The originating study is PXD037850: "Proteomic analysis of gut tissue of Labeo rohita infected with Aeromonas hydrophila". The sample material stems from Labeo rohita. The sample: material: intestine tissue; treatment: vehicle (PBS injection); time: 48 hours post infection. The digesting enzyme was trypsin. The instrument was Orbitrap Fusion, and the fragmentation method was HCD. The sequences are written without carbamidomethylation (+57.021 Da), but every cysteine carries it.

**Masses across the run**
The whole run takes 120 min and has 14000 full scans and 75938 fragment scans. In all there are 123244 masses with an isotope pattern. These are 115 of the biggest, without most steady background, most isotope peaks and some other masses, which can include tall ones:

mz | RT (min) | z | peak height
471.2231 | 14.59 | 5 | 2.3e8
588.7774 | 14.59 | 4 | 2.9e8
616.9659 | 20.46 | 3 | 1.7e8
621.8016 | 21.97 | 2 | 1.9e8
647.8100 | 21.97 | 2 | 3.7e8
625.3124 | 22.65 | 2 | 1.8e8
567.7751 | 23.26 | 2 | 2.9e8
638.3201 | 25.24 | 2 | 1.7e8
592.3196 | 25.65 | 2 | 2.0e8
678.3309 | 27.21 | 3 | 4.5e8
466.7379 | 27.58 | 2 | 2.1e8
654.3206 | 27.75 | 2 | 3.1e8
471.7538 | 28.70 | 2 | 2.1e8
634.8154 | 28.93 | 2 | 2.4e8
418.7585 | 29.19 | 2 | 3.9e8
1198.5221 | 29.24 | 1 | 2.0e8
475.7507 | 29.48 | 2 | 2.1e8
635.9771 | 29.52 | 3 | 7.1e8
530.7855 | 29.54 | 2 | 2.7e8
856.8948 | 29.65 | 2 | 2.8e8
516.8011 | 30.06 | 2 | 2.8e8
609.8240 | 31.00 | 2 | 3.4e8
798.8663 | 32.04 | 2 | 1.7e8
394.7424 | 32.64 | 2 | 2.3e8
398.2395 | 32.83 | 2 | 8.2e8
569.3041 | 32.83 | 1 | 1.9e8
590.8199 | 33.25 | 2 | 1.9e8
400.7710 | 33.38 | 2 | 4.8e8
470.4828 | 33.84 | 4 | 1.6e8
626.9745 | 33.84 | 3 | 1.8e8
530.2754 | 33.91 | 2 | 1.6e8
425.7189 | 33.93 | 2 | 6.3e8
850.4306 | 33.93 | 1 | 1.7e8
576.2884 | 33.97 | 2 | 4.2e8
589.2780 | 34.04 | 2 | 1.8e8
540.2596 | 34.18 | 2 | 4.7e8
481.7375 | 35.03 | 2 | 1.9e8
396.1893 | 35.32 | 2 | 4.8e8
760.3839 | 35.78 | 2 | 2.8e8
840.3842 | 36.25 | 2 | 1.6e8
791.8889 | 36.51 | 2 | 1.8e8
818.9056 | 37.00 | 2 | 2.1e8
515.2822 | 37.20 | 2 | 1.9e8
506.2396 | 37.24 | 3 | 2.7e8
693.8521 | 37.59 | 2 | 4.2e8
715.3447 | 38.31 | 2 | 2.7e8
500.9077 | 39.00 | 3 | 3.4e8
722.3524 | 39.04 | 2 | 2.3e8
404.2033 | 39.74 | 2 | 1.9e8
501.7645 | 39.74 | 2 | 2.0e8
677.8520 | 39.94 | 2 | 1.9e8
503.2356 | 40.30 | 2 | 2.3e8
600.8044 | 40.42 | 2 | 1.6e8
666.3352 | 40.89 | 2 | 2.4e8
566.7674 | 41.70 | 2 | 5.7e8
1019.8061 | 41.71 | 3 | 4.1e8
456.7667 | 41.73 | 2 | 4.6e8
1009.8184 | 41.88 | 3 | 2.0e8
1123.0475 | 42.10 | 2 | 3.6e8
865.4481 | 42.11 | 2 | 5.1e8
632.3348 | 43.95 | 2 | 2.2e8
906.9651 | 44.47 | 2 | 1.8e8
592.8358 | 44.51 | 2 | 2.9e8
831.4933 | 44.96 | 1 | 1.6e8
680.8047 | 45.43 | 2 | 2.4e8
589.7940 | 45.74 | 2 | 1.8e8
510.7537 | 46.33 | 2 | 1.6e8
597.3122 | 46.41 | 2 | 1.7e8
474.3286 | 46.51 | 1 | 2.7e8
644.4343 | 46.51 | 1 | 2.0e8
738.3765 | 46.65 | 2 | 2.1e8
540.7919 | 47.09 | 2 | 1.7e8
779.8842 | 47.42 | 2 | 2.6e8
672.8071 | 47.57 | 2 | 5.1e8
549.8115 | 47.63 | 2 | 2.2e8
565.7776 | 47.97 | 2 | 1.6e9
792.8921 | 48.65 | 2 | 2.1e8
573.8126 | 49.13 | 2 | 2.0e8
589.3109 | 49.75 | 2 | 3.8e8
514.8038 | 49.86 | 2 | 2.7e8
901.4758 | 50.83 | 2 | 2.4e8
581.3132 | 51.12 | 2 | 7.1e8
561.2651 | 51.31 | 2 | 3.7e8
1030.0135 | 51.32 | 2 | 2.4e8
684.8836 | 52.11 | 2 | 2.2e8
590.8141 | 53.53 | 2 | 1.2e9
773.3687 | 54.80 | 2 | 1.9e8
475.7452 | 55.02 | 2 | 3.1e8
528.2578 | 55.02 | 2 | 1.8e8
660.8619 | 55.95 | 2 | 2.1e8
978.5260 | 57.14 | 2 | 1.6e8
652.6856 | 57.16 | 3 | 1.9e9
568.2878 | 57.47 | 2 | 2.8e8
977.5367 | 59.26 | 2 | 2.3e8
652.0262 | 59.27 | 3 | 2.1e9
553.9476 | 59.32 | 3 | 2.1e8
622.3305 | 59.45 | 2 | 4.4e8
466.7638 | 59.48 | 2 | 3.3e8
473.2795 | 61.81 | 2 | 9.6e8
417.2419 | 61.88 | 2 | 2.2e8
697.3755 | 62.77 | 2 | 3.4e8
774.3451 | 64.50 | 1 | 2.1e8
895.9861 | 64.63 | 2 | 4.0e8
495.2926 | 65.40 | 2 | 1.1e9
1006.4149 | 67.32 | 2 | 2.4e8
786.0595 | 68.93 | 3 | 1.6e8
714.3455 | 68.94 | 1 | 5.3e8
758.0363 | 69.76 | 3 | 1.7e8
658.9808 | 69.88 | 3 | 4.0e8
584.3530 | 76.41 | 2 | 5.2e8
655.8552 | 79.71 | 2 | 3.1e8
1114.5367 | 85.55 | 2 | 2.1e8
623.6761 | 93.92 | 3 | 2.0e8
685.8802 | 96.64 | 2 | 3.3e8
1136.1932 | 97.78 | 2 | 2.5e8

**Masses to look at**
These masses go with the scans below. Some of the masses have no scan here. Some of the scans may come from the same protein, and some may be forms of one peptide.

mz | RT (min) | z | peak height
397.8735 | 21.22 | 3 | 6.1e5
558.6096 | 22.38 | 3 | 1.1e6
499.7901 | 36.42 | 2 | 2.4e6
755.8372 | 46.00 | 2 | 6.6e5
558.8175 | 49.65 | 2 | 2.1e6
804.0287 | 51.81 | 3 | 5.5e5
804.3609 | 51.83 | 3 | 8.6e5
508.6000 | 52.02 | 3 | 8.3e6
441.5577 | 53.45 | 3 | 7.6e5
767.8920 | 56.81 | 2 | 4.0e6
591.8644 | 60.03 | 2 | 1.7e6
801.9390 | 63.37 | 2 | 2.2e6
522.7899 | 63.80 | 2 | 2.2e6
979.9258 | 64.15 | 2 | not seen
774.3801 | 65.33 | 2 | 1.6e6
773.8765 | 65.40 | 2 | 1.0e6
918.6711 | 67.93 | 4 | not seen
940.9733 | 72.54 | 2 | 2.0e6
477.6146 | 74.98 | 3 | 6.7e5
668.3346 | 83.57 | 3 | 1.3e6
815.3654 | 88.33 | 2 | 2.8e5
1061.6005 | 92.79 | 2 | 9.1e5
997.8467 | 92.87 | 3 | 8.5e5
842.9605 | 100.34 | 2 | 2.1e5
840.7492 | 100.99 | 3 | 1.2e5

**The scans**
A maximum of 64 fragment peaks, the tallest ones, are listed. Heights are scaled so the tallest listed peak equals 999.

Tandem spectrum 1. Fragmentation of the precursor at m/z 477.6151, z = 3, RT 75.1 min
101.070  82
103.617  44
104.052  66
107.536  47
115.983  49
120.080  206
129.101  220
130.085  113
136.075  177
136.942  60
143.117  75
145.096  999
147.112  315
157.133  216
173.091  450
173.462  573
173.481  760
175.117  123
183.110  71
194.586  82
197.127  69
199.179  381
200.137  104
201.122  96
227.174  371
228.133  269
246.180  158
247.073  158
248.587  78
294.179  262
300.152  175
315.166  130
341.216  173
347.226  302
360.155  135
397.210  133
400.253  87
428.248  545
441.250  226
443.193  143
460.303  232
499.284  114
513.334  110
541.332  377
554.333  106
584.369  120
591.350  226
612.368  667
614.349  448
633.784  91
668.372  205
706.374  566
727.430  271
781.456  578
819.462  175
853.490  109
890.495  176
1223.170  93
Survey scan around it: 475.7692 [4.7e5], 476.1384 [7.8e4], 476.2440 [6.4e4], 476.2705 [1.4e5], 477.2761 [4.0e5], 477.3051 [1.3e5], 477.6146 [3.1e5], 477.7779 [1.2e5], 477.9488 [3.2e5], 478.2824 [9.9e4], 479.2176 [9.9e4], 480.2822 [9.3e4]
First choice: KGEILALDMLTVK (very high, 99%)
Source protein: Sialic acid synthase (H4Q32_018698, A0ABQ8LCX6)
Fragment assignments: 147.112 y1; 246.180 y2; 347.226 y3; 591.350 y5; 706.374 y6; 819.462 y7; 890.495 y8; 315.166 b3; 428.248 b4; 541.332 b5; 612.368 b6; 129.101 y1-H2O; 130.085 y1-NH3; 614.349 y11-H2O^2; 400.253 a4; 513.334 a5; 300.152 int. GEI; 360.155 int. LDM; 104.052 immonium M
Likely also present: TALNLFFK/2 at m/z 477.28, with 173.091 b2; 294.179 y2; 441.250 y3; 554.333 y4; 668.372 y5; 781.456 y6

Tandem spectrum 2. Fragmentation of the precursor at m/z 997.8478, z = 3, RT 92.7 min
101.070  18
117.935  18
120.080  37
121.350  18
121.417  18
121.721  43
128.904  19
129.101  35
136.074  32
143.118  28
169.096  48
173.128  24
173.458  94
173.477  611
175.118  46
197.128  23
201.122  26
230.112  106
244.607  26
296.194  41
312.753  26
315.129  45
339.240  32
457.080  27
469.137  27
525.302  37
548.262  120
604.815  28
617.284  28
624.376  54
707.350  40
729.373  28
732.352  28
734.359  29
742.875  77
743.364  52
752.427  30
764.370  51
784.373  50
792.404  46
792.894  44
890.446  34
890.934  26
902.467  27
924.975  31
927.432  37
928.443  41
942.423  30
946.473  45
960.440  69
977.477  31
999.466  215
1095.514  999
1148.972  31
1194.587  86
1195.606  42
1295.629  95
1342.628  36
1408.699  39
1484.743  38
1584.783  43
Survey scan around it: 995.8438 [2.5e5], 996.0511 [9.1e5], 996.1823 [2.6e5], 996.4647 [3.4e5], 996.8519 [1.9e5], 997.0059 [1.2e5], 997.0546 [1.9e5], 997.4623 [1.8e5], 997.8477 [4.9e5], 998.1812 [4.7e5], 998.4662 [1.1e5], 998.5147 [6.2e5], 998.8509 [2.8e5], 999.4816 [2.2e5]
First choice: GLAQDFAEQPIKDAVITVPAYFNQAER (high, 90%)
Source protein: Hypoxia up-regulated protein 1 (H4Q32_022277, A0ABQ8MBU4)
Fragment assignments: 175.118 y1; 764.370 y6; 927.432 y7; 1095.514 y9; 548.262 y9^2; 1194.587 y10; 1295.629 y11; 1408.699 y12; 960.440 b9; 707.350 b13^2; 1484.743 b14; 742.875 b14^2; 792.404 b15^2; 902.467 y16-H2O^2; 942.423 b9-H2O; 734.359 b14-NH3^2; 143.118 a2; 169.096 int. PA; 173.128 int. TV-CO; 197.128 int. VP; 201.122 int. TV; 315.129 int. AQD; 339.240 int. PIK; 525.302 int. PIKDA; 101.070 immonium Q; 120.080 immonium F; 136.074 immonium Y; 928.443 y7 M+1

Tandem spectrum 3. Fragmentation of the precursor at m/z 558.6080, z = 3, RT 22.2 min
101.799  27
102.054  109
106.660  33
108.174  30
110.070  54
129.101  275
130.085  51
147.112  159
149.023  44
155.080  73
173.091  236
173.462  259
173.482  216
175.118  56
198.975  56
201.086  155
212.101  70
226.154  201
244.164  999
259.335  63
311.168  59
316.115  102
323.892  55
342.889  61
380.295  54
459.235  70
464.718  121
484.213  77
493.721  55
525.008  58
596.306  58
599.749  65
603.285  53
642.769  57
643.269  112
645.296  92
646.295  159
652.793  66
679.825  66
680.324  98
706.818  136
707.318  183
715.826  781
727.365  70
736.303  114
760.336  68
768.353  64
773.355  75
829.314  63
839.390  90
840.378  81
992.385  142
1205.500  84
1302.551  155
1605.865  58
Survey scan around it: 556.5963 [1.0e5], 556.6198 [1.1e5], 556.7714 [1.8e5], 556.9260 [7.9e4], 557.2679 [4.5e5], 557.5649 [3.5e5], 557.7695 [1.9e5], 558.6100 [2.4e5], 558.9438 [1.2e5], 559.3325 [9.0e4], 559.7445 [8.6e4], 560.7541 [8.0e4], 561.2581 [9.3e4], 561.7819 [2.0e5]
First choice: KPNVYSEEPDRDPK (moderate, 70%)
Source protein: Caveolin (ROHU_007433, A0A498NYV6), if the peptide is right
Fragment assignments: 147.112 y1; 244.164 y2; 727.365 y6; 773.355 y13^2; 226.154 b2; 715.826 b12^2; 129.101 y1-H2O; 130.085 y1-NH3; 839.390 y7-NH3; 706.818 b12-H2O^2; 707.318 b12-NH3^2; 311.168 int. PNV; 484.213 int. PDRD; 102.054 immonium E

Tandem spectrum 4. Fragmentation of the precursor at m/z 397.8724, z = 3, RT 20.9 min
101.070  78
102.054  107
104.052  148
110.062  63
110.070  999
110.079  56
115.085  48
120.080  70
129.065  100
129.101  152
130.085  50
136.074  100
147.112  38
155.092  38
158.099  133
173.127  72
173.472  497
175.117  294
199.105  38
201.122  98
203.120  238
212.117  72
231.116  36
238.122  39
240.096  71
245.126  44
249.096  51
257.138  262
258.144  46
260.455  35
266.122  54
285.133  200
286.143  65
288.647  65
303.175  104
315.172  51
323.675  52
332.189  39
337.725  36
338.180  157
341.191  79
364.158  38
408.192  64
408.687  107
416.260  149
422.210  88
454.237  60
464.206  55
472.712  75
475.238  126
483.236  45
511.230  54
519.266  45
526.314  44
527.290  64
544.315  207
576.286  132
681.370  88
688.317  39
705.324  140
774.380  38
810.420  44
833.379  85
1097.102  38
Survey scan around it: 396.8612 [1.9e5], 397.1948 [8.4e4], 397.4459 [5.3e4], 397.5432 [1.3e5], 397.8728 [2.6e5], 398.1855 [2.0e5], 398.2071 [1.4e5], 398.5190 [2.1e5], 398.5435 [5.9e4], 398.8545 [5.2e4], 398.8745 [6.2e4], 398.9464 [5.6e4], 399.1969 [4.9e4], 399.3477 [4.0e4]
First choice: HFPEHQLQR (very high, 99%)
Source protein: Hypoxia up-regulated protein 1 (H4Q32_022277, A0ABQ8MBU4)
Fragment assignments: 175.117 y1; 303.175 y2; 416.260 y3; 544.315 y4; 681.370 y5; 341.191 y5^2; 810.420 y6; 454.237 y7^2; 285.133 b2; 511.230 b4; 527.290 y4-NH3; 257.138 a2; 364.158 int. PEH; 101.070 immonium Q; 102.054 immonium E; 110.070 immonium H; 120.080 immonium F
Likely also present: MVEQETHYR/3 at m/z 398.19, with 231.116 b2; 338.180 y2; 475.238 y3; 576.286 y4; 705.324 y5; 833.379 y6

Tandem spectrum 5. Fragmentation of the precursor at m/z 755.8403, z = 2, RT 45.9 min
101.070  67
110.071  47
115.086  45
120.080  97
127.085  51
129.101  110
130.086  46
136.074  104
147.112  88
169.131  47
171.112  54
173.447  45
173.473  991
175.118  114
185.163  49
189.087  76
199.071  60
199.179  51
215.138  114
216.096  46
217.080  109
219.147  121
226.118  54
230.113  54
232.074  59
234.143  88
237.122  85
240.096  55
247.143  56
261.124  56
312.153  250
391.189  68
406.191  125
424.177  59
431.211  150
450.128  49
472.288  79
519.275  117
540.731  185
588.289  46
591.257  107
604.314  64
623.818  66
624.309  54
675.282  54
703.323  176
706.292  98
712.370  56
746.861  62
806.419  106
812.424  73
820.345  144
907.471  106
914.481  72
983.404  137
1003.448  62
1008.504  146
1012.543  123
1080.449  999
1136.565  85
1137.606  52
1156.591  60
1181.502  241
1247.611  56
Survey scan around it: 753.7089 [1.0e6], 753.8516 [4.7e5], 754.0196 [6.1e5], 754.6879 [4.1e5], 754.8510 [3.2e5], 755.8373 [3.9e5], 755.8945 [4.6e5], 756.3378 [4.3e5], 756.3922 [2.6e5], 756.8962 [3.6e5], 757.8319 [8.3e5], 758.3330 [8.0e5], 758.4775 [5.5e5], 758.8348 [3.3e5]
First choice: DTITPYNAEDSER (very high, 99%)
Source protein: CXXC motif containing zinc binding protein (ROHU_032639, A0A498LEP1)
Fragment assignments: 175.118 y1; 391.189 y3; 706.292 y6; 820.345 y7; 983.404 y8; 1080.449 y9; 540.731 y9^2; 1181.502 y10; 591.257 y10^2; 217.080 b2; 431.211 b4; 199.071 b2-H2O; 312.153 b3-H2O; 189.087 a2; 136.074 immonium Y

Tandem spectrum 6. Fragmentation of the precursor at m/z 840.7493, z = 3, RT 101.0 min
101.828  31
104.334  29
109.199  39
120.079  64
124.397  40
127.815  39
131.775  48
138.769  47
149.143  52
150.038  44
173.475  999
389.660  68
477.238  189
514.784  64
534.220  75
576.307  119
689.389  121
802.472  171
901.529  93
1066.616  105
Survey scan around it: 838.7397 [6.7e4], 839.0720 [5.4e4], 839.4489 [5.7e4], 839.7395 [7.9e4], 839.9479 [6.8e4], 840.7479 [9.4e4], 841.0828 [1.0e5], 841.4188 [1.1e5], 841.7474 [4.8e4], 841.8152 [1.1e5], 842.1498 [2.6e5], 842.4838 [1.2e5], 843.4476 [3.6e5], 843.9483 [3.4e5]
First choice: EALAAAEMSMDEIEQVILVGGSTR (low, 60%)
Source protein: Hypoxia up-regulated protein 1 (H4Q32_022277, A0ABQ8MBU4), if the peptide is right
Fragment assignments: 477.238 y5; 576.307 y6; 689.389 y7; 802.472 y8

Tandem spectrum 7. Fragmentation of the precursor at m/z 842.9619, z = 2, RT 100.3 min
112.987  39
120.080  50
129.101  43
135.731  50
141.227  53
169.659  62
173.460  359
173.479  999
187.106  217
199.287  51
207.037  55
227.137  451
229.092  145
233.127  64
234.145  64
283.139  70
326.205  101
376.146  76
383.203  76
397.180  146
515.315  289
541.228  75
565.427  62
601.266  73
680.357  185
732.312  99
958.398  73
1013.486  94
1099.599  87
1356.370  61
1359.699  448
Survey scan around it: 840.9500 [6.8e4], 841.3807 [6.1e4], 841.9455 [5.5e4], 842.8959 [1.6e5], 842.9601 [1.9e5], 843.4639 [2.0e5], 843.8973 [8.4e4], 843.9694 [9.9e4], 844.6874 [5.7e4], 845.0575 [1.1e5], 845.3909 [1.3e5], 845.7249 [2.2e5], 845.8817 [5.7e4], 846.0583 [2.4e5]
First choice: [Acetyl]-ALVPYDENLLPALSK (high, 90%)
Source protein: Protein N-lysine methyltransferase METTL21A (ROHU_017780, A0A498NBF3)
Fragment assignments: 234.145 y2; 515.315 y5; 1099.599 y10; 1359.699 y12; 680.357 y12^2; 227.137 b2; 326.205 b3; 129.101 y1-H2O; 376.146 int. PYD; 732.312 int. PYDENL

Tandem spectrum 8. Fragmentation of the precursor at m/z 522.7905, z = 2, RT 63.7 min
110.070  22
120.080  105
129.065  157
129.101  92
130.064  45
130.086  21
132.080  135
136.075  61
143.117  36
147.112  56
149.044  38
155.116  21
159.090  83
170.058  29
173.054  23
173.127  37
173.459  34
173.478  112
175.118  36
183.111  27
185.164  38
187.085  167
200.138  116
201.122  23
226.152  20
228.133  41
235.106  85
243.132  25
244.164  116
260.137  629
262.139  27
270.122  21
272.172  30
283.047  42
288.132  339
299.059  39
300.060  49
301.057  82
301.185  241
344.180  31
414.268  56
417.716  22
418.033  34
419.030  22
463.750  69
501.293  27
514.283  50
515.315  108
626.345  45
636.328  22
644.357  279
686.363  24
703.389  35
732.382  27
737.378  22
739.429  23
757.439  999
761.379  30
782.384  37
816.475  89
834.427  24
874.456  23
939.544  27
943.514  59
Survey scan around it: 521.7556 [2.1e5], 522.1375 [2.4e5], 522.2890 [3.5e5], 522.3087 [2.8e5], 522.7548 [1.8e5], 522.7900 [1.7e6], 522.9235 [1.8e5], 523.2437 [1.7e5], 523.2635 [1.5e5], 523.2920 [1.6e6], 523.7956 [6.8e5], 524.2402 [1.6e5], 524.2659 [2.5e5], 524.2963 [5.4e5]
First choice: TWLETIGPK (very high, 99%)
Source protein: NADH-ubiquinone oxidoreductase chain 5 (ND5, V5XW03)
Fragment assignments: 147.112 y1; 244.164 y2; 301.185 y3; 414.268 y4; 515.315 y5; 644.357 y6; 757.439 y7; 943.514 y8; 288.132 b2; 129.101 y1-H2O; 130.086 y1-NH3; 226.152 y2-H2O; 626.345 y6-H2O; 739.429 y7-H2O; 463.750 y8-NH3^2; 270.122 b2-H2O; 260.137 a2; 243.132 int. LE; 344.180 int. LET; 159.090 immonium W

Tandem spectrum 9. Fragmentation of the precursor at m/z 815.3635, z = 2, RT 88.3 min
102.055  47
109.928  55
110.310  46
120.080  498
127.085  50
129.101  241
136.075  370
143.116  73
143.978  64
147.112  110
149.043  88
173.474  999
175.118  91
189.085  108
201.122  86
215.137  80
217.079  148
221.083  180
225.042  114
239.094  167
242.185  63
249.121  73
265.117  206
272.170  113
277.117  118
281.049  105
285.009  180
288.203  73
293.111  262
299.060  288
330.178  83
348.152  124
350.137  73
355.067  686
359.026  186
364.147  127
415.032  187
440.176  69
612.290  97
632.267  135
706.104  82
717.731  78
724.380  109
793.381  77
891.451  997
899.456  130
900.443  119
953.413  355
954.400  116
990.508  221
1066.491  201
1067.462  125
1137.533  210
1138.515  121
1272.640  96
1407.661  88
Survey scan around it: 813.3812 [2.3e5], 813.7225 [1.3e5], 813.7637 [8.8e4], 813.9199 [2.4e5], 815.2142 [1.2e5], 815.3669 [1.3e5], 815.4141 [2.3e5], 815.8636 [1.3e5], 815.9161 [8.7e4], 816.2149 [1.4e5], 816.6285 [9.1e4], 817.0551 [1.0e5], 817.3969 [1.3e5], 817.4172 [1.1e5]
First choice: SEFEALCEDLFNR (very high, 99%)
Source protein: Hypoxia up-regulated protein 1 (H4Q32_022277, A0ABQ8MBU4)
Fragment assignments: 175.118 y1; 793.381 y6; 953.413 y7; 1066.491 y8; 1137.533 y9; 217.079 b2; 364.147 b3; 189.085 a2; 102.055 immonium E; 120.080 immonium F

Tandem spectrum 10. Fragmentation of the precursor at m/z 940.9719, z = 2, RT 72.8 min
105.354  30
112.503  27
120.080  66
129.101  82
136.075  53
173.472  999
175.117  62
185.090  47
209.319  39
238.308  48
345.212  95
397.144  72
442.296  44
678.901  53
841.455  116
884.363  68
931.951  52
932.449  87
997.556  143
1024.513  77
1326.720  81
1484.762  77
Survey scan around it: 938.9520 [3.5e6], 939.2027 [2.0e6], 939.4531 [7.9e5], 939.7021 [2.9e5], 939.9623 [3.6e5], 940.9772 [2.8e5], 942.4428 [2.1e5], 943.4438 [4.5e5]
First choice: GSDHSASLEPAELAELVR (low, 60%)
Source protein: Sialic acid synthase (H4Q32_018698, A0ABQ8LCX6), if the peptide is right
Fragment assignments: 175.117 y1; 997.556 y9; 1326.720 y12; 1484.762 y14; 397.144 b4; 884.363 b9; 931.951 prec-H2O^2; 932.449 prec-NH3^2

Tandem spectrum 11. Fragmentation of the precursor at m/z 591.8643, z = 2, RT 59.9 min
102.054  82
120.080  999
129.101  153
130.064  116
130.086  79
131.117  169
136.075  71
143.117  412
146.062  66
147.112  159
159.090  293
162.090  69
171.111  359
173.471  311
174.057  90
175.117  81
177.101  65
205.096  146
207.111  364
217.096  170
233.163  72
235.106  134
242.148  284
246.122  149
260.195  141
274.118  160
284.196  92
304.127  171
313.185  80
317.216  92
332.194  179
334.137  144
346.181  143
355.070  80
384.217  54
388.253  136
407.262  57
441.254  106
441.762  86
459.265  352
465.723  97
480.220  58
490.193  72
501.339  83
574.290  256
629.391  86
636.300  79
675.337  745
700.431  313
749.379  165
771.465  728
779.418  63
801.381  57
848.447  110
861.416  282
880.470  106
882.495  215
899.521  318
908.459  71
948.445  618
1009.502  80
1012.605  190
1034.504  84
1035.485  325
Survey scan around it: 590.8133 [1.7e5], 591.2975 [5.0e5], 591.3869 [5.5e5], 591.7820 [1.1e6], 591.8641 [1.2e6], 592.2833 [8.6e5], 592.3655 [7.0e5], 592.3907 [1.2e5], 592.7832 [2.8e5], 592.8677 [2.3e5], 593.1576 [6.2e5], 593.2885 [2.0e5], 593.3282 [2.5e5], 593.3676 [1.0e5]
First choice: AVLQAAQIAGLK (very high, 99%)
Source protein: Hypoxia up-regulated protein 1 (H4Q32_022277, A0ABQ8MBU4)
Fragment assignments: 147.112 y1; 260.195 y2; 317.216 y3; 388.253 y4; 501.339 y5; 629.391 y6; 700.431 y7; 771.465 y8; 899.521 y9; 1012.605 y10; 171.111 b2; 284.196 b3; 129.101 y1-H2O; 130.086 y1-NH3; 882.495 y9-NH3; 143.117 a2; 242.148 int. IAG; 313.185 int. LQA
Likely also present: FGEVLDCTIK/2 at m/z 591.30, with 205.096 b2; 334.137 b3; 636.300 y5; 749.379 y6; 848.447 y7; 1034.504 y9

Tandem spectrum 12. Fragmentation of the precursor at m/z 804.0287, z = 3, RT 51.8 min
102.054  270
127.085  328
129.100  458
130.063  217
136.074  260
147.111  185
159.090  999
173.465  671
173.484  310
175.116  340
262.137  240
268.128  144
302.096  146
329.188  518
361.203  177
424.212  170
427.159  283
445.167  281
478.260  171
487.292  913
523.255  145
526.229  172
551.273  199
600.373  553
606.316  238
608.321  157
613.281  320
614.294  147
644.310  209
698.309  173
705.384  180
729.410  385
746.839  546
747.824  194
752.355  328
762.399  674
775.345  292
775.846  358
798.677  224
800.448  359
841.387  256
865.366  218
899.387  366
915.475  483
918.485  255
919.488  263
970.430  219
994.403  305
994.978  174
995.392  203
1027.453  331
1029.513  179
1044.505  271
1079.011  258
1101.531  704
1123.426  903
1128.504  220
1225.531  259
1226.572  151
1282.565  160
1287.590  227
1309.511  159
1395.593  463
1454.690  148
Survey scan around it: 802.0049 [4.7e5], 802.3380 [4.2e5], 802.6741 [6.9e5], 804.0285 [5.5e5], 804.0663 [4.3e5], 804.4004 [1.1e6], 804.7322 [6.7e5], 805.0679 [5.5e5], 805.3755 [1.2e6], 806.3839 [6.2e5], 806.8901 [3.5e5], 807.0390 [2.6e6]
First choice: KAEDEYEEEWGEDAELPSKR (very high, 99%)
Source protein: Squamous cell carcinoma antigen recognized by T-cells 3 (H4Q32_003176, A0ABQ8MPV8)
Fragment assignments: 175.116 y1; 487.292 y4; 600.373 y5; 729.410 y6; 800.448 y7; 915.475 y8; 1044.505 y9; 1101.531 y10; 551.273 y10^2; 644.310 y11^2; 1123.426 b9; 1309.511 b10; 302.096 int. GED; 445.167 int. EEW; 102.054 immonium E; 136.074 immonium Y; 159.090 immonium W

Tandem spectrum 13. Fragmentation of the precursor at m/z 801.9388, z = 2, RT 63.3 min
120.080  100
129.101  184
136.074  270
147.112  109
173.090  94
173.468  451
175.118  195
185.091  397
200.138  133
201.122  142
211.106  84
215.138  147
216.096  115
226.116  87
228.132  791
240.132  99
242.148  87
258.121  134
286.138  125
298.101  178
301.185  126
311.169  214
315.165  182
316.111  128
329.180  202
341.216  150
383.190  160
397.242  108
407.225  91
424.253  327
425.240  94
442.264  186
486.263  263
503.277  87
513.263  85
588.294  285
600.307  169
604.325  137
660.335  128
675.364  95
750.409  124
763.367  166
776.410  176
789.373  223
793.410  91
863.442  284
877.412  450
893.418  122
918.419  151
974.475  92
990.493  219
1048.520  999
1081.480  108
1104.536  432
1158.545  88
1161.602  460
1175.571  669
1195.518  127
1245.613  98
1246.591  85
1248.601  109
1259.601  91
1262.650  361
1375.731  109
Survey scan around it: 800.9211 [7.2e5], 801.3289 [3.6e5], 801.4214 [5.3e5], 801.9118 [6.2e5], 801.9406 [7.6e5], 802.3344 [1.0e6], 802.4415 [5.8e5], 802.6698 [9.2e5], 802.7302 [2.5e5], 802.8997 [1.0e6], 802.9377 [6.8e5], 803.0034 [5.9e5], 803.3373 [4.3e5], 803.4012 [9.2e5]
First choice: LNLTLGQSTATQLDK (very high, 99%)
Source protein: NADH-ubiquinone oxidoreductase chain 5 (ND5, V5XW03)
Fragment assignments: 147.112 y1; 503.277 y4; 604.325 y5; 675.364 y6; 776.410 y7; 863.442 y8; 1048.520 y10; 1161.602 y11; 1262.650 y12; 1375.731 y13; 228.132 b2; 341.216 b3; 442.264 b4; 129.101 y1-H2O; 974.475 y9-NH3; 1245.613 y12-NH3; 211.106 b2-NH3; 424.253 b4-H2O; 425.240 b4-NH3; 200.138 a2; 311.169 int. NLT-H2O; 329.180 int. NLT

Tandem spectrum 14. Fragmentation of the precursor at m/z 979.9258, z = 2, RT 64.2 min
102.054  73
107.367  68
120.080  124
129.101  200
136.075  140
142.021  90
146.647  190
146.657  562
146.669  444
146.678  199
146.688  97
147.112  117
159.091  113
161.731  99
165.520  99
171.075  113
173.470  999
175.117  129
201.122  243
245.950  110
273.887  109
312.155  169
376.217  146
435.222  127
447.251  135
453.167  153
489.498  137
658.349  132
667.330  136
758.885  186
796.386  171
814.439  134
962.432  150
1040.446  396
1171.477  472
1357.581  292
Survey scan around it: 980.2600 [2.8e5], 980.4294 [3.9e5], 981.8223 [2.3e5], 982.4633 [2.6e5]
First choice: LSEASNWMDEEGYAAGTK (very high, 99%)
Source protein: Hypoxia up-regulated protein 1 (H4Q32_022277, A0ABQ8MBU4)
Fragment assignments: 147.112 y1; 376.217 y4; 447.251 y5; 667.330 y7; 796.386 y8; 1040.446 y10; 1171.477 y11; 1357.581 y12; 201.122 b2; 129.101 y1-H2O; 312.155 b3-H2O; 102.054 immonium E; 136.075 immonium Y; 159.091 immonium W

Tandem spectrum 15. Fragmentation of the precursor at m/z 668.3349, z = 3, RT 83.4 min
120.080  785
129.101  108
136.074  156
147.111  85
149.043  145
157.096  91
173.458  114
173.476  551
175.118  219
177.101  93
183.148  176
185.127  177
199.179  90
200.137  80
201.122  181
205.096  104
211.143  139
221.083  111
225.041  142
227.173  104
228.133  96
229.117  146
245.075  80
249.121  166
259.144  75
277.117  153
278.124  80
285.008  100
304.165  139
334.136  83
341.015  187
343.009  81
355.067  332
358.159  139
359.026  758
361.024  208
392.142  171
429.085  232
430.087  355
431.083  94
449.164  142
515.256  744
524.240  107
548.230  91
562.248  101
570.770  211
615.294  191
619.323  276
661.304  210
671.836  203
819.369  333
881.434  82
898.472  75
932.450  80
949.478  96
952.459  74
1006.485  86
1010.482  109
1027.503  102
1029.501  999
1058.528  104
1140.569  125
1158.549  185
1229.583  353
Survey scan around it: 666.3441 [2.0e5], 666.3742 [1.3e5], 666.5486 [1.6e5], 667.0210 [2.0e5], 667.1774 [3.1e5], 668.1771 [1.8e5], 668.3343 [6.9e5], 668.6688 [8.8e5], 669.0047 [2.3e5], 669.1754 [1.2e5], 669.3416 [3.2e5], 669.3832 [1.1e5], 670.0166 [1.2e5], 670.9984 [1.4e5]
First choice: VGFEDIIAEPISAHSFDR (very high, 99%)
Source protein: Caveolin (ROHU_007433, A0A498NYV6)
Fragment assignments: 175.118 y1; 524.240 y4; 661.304 y5; 819.369 y7; 932.450 y8; 1029.501 y9; 515.256 y9^2; 1158.549 y10; 1229.583 y11; 615.294 y11^2; 671.836 y12^2; 952.459 y17^2; 157.096 b2; 304.165 b3; 548.230 b5; 358.159 y6-NH3^2; 570.770 y10-H2O^2; 129.101 a2; 177.101 int. GF-CO; 183.148 int. PI-CO; 185.127 int. IA; 199.179 int. II-CO; 201.122 int. IS; 205.096 int. GF; 211.143 int. PI; 227.173 int. II; 229.117 int. DI; 245.075 int. ED; 249.121 int. FE-CO; 277.117 int. FE; 334.136 int. GFE; 392.142 int. FED; 449.164 int. GFED; 120.080 immonium F

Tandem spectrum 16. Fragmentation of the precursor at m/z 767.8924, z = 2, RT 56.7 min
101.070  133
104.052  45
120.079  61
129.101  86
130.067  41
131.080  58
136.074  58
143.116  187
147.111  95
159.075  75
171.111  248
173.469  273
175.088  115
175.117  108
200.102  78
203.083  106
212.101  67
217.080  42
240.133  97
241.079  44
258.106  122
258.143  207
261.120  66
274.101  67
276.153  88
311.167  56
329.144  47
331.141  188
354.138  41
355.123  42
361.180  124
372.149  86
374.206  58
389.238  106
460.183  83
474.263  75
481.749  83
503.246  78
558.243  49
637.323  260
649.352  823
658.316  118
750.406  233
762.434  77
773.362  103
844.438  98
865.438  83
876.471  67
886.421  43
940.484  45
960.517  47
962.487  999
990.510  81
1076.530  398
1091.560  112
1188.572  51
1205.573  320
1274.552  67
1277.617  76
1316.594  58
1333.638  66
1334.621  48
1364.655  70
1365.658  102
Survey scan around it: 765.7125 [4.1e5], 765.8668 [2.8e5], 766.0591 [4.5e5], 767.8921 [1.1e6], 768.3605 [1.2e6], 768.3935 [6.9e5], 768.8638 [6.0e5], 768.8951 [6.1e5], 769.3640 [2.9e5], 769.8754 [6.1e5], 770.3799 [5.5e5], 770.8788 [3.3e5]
First choice: VASADTNNIPYLEK (very high, 99%)
Source protein: Sialic acid synthase (H4Q32_018698, A0ABQ8LCX6)
Fragment assignments: 147.111 y1; 276.153 y2; 389.238 y3; 649.352 y5; 762.434 y6; 876.471 y7; 990.510 y8; 1091.560 y9; 1277.617 y11; 1364.655 y12; 171.111 b2; 258.143 b3; 886.421 b9; 129.101 y1-H2O; 1188.572 y10-H2O; 240.133 b3-H2O; 311.167 b4-H2O; 143.116 a2; 274.101 int. SAD; 374.206 int. IPY; 503.246 int. PYLE; 136.074 immonium Y; 1365.658 y12 M+1
Likely also present: MAQENPDIYLGER/2 at m/z 768.36, with 175.117 y1; 203.083 b2; 331.141 b3; 361.180 y3; 460.183 b4; 474.263 y4; 637.323 y5; 750.406 y6; 865.438 y7; 962.487 y8; 1076.530 y9; 1205.573 y10

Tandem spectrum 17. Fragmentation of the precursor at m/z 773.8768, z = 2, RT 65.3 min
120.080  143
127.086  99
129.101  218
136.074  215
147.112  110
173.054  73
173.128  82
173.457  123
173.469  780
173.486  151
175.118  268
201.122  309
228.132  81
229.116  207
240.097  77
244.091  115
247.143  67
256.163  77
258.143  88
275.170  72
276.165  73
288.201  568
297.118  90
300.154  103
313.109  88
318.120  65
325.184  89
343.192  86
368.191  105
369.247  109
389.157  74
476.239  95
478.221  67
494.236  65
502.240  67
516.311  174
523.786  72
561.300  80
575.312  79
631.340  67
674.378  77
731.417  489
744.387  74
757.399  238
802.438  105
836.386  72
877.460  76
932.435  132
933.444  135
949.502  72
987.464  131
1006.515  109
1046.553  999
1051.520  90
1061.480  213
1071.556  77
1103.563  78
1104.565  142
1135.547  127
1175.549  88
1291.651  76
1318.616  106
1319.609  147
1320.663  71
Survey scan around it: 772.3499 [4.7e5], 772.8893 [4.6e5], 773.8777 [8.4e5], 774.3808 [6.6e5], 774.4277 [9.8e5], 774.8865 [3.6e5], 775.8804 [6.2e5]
First choice: VEGSLEDWDAAVQK (very high, 99%)
Source protein: Squamous cell carcinoma antigen recognized by T-cells 3 (H4Q32_003176, A0ABQ8MPV8)
Fragment assignments: 147.112 y1; 275.170 y2; 516.311 y5; 631.340 y6; 932.435 y8; 1061.480 y9; 1318.616 y12; 229.116 b2; 129.101 y1-H2O; 201.122 a2; 258.143 a3; 933.444 y8 M+1; 1319.609 y12 M+1

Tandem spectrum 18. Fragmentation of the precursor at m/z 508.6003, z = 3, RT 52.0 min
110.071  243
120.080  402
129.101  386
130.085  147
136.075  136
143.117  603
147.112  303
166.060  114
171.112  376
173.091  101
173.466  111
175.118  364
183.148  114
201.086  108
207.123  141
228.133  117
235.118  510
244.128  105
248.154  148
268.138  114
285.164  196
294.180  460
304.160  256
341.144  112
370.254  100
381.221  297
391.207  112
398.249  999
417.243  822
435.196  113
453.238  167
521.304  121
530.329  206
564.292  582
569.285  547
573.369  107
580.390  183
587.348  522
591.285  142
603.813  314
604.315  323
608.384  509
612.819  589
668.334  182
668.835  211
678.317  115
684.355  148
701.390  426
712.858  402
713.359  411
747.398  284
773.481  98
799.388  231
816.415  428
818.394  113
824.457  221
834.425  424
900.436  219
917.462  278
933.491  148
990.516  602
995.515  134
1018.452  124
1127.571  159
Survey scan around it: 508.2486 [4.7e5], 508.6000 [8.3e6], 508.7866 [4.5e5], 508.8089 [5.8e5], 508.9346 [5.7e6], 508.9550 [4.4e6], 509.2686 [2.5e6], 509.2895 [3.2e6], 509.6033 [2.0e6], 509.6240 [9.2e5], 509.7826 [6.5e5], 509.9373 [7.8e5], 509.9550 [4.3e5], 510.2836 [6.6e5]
First choice: VAEPHGVSPENIFK (very high, 99%)
Source protein: Sialic acid synthase (H4Q32_018698, A0ABQ8LCX6)
Fragment assignments: 147.112 y1; 294.180 y2; 521.304 y4; 747.398 y6; 834.425 y7; 933.491 y8; 990.516 y9; 1127.571 y10; 564.292 y10^2; 612.819 y11^2; 712.858 y13^2; 171.112 b2; 591.285 b6; 129.101 y1-H2O; 130.085 y1-NH3; 816.415 y7-H2O; 603.813 y11-H2O^2; 668.334 y12-H2O^2; 143.117 a2; 173.091 int. AE-CO; 201.086 int. AE; 207.123 int. PH-CO; 228.133 int. NI; 235.118 int. PH; 244.128 int. GVS; 341.144 int. PEN; 391.207 int. PHGV; 435.196 int. AEPH; 110.071 immonium H; 120.080 immonium F; 604.315 y11-H2O^2 M+1; 668.835 y12-H2O^2 M+1; 713.359 y13^2 M+1

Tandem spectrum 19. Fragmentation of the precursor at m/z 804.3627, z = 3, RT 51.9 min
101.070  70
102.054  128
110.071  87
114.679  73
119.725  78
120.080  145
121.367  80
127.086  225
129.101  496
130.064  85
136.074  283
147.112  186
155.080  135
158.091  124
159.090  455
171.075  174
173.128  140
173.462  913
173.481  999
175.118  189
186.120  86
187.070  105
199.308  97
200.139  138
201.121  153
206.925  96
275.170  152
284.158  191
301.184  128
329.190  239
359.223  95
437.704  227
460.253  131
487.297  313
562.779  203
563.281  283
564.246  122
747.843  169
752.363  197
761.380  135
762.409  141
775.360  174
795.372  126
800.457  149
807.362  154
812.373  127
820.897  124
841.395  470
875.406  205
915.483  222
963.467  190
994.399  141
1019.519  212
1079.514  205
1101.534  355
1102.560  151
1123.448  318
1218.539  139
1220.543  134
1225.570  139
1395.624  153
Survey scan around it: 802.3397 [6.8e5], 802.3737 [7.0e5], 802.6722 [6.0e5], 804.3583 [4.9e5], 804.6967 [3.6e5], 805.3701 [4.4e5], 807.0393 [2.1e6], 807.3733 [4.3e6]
First choice: KAEDEYEEEWGEDAELPSKR via the M+1 peak (high, 90%)
Source protein: Squamous cell carcinoma antigen recognized by T-cells 3 (H4Q32_003176, A0ABQ8MPV8)
Fragment assignments: 175.118 y1; 487.297 y4; 800.457 y7; 915.483 y8; 1101.534 y10; 200.139 b2; 994.399 b8; 1123.448 b9; 158.091 y1-NH3; 301.184 a3; 102.054 immonium E; 136.074 immonium Y; 159.090 immonium W

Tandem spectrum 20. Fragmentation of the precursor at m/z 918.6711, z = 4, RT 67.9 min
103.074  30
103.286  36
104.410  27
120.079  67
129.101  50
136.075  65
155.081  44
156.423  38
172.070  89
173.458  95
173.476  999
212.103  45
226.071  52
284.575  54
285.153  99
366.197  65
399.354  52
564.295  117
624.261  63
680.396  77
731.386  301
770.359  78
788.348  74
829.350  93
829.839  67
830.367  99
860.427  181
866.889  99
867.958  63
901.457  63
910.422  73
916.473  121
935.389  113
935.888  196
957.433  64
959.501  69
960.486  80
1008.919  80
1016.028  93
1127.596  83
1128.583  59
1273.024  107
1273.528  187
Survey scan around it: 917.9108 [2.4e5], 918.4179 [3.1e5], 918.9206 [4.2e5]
First choice: YCCEHLLEHITSNPDFQGGGGGGGPAVEPSVDSVK via the M+1 peak (low, 60%)
Source protein: Protein phosphatase 1B (ROHU_026852, A0A498MDX5), if the peptide is right
Fragment assignments: 731.386 y7; 366.197 y7^2; 860.427 y8; 959.501 y9; 564.295 y11^2; 829.350 b13^2; 935.389 b15^2; 1008.919 b16^2; 129.101 y1-H2O; 172.070 int. GGG; 212.103 int. GGP; 120.079 immonium F; 136.075 immonium Y; 935.888 b15^2 M+1

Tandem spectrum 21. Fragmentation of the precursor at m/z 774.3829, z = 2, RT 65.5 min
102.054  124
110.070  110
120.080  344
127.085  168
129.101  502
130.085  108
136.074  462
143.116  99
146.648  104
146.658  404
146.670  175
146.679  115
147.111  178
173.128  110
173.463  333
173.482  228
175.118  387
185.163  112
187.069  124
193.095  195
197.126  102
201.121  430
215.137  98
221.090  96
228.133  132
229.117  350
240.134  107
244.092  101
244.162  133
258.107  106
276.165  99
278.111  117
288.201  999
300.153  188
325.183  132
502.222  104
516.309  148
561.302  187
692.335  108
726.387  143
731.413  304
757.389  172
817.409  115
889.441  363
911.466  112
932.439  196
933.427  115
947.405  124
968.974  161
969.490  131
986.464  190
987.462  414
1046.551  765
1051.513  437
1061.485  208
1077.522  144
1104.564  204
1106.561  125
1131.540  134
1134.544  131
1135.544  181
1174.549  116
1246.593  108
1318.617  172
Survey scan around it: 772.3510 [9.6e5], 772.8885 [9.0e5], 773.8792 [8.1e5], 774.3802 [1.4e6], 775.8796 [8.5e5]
First choice: VEGSLEDWDAAVQK via the M+1 peak (moderate, 80%)
Source protein: Squamous cell carcinoma antigen recognized by T-cells 3 (H4Q32_003176, A0ABQ8MPV8), if the peptide is right
Fragment assignments: 147.111 y1; 516.309 y5; 817.409 y7; 932.439 y8; 1061.485 y9; 1174.549 y10; 1318.617 y12; 229.117 b2; 129.101 y1-H2O; 130.085 y1-NH3; 201.121 a2; 102.054 immonium E

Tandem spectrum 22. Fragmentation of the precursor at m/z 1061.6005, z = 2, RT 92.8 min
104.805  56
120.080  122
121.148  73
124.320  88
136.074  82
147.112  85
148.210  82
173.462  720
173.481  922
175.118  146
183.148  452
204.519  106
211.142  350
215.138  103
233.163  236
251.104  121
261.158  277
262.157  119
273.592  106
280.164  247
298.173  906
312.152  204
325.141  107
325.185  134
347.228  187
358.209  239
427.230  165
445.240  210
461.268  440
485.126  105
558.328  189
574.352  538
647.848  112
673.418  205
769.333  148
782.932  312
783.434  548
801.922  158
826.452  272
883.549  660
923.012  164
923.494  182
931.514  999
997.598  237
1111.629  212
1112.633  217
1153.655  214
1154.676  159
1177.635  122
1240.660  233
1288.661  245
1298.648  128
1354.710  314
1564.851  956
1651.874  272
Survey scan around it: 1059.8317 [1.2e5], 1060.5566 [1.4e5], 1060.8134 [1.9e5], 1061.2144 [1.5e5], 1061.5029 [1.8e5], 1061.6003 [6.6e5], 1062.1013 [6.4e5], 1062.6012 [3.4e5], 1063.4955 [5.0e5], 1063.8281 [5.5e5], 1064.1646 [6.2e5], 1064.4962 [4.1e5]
First choice: FLPLSPINENNPLVINSIK (very high, 99%)
Source protein: NADH-ubiquinone oxidoreductase chain 5 (ND5, V5XW03)
Fragment assignments: 147.112 y1; 347.228 y3; 461.268 y4; 574.352 y5; 673.418 y6; 883.549 y8; 997.598 y9; 1111.629 y10; 1240.660 y11; 1354.710 y12; 1564.851 y14; 782.932 y14^2; 1651.874 y15; 826.452 y15^2; 931.514 y17^2; 261.158 b2; 358.209 b3; 558.328 b5; 923.012 y17-NH3^2; 233.163 a2; 183.148 int. LP-CO; 211.142 int. LP; 280.164 int. PLS-H2O; 298.173 int. PLS; 325.185 int. PIN; 120.080 immonium F; 783.434 y14^2 M+1; 1112.633 y10 M+1

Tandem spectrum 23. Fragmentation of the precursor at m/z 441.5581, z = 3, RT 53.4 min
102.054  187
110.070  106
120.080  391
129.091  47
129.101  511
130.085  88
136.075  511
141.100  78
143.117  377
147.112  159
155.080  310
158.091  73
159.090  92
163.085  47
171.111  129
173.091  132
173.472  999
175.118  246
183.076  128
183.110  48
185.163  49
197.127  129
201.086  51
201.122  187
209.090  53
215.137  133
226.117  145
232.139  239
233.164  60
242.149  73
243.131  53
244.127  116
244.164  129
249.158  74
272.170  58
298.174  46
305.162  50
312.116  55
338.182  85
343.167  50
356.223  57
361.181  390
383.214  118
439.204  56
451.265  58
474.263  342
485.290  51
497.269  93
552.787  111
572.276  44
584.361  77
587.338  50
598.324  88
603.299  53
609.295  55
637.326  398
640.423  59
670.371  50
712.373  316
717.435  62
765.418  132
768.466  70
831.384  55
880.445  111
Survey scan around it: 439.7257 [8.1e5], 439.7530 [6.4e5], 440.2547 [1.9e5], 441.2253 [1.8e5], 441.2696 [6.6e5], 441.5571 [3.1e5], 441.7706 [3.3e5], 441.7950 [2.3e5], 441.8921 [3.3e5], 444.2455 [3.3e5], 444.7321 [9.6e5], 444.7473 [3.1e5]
First choice: EAELDKYLEGR (very high, 99%)
Source protein: Protein phosphatase 1B (ROHU_026852, A0A498MDX5)
Fragment assignments: 175.118 y1; 232.139 y2; 361.181 y3; 474.263 y4; 637.326 y5; 765.418 y6; 383.214 y6^2; 880.445 y7; 497.269 y8^2; 201.086 b2; 158.091 y1-NH3; 343.167 y3-H2O; 552.787 y9-H2O^2; 183.076 b2-H2O; 312.116 b3-H2O; 831.384 b7-H2O; 102.054 a1; 173.091 a2; 136.075 immonium Y

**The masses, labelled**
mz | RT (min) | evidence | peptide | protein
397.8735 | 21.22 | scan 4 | HFPEHQLQR | Hypoxia up-regulated protein 1 (A0ABQ8MBU4)
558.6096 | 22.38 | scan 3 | KPNVYSEEPDRDPK (uncertain) | Caveolin (A0A498NYV6), if the peptide is right
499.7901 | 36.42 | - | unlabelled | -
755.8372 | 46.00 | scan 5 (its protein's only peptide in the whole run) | DTITPYNAEDSER | CXXC motif containing zinc binding protein (A0A498LEP1) (rests on one peptide)
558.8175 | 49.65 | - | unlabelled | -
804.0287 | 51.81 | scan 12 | KAEDEYEEEWGEDAELPSKR | Squamous cell carcinoma antigen recognized by T-cells 3 (A0ABQ8MPV8)
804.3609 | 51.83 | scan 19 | KAEDEYEEEWGEDAELPSKR via the M+1 peak | Squamous cell carcinoma antigen recognized by T-cells 3 (A0ABQ8MPV8)
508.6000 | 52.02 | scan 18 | VAEPHGVSPENIFK | Sialic acid synthase (A0ABQ8LCX6)
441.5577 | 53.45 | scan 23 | EAELDKYLEGR | Protein phosphatase 1B (A0A498MDX5)
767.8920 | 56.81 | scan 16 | VASADTNNIPYLEK | Sialic acid synthase (A0ABQ8LCX6)
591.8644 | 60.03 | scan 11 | AVLQAAQIAGLK | Hypoxia up-regulated protein 1 (A0ABQ8MBU4)
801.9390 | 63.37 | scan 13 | LNLTLGQSTATQLDK | ND5
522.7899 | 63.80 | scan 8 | TWLETIGPK | ND5
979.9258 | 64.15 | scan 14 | LSEASNWMDEEGYAAGTK | Hypoxia up-regulated protein 1 (A0ABQ8MBU4)
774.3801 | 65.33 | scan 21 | VEGSLEDWDAAVQK via the M+1 peak (uncertain) | Squamous cell carcinoma antigen recognized by T-cells 3 (A0ABQ8MPV8), if the peptide is right
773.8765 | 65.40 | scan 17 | VEGSLEDWDAAVQK | Squamous cell carcinoma antigen recognized by T-cells 3 (A0ABQ8MPV8)
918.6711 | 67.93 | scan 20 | YCCEHLLEHITSNPDFQGGGGGGGPAVEPSVDSVK via the M+1 peak (uncertain) | Protein phosphatase 1B (A0A498MDX5), if the peptide is right
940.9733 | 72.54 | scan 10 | GSDHSASLEPAELAELVR (uncertain) | Sialic acid synthase (A0ABQ8LCX6), if the peptide is right
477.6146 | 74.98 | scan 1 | KGEILALDMLTVK | Sialic acid synthase (A0ABQ8LCX6)
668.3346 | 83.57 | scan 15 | VGFEDIIAEPISAHSFDR | Caveolin (A0A498NYV6)
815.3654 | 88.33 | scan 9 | SEFEALCEDLFNR | Hypoxia up-regulated protein 1 (A0ABQ8MBU4)
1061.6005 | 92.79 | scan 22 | FLPLSPINENNPLVINSIK | ND5
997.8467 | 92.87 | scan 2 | GLAQDFAEQPIKDAVITVPAYFNQAER | Hypoxia up-regulated protein 1 (A0ABQ8MBU4)
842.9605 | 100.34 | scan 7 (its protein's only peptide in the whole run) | [Acetyl]-ALVPYDENLLPALSK | Protein N-lysine methyltransferase METTL21A (A0A498NBF3) (rests on one peptide)
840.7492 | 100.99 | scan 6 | EALAAAEMSMDEIEQVILVGGSTR (uncertain) | Hypoxia up-regulated protein 1 (A0ABQ8MBU4), if the peptide is right

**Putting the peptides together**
- Scans 1, 16 and 18: 3 peptides of Sialic acid synthase (H4Q32_018698, A0ABQ8LCX6). These scans cover residues 132-145 and 310-336 of its 359 residues. Scan 10 may belong here too.
- Scans 2, 4, 9, 11 and 14: 5 peptides of Hypoxia up-regulated protein 1 (H4Q32_022277, A0ABQ8MBU4). These scans cover residues 261-269, 301-327, 329-340, 486-498 and 910-927 of its 1132 residues. Scan 6 may belong here too.
- Scans 8, 13 and 22: 3 peptides of NADH-ubiquinone oxidoreductase chain 5 (ND5, V5XW03). These scans cover residues 439-457 and 543-566 of its 607 residues.
- Scans 12, 17 and 19: 2 peptides of Squamous cell carcinoma antigen recognized by T-cells 3 (H4Q32_003176, A0ABQ8MPV8). These scans cover residues 574-587 and 644-663 of its 978 residues. Scan 21 may belong here too.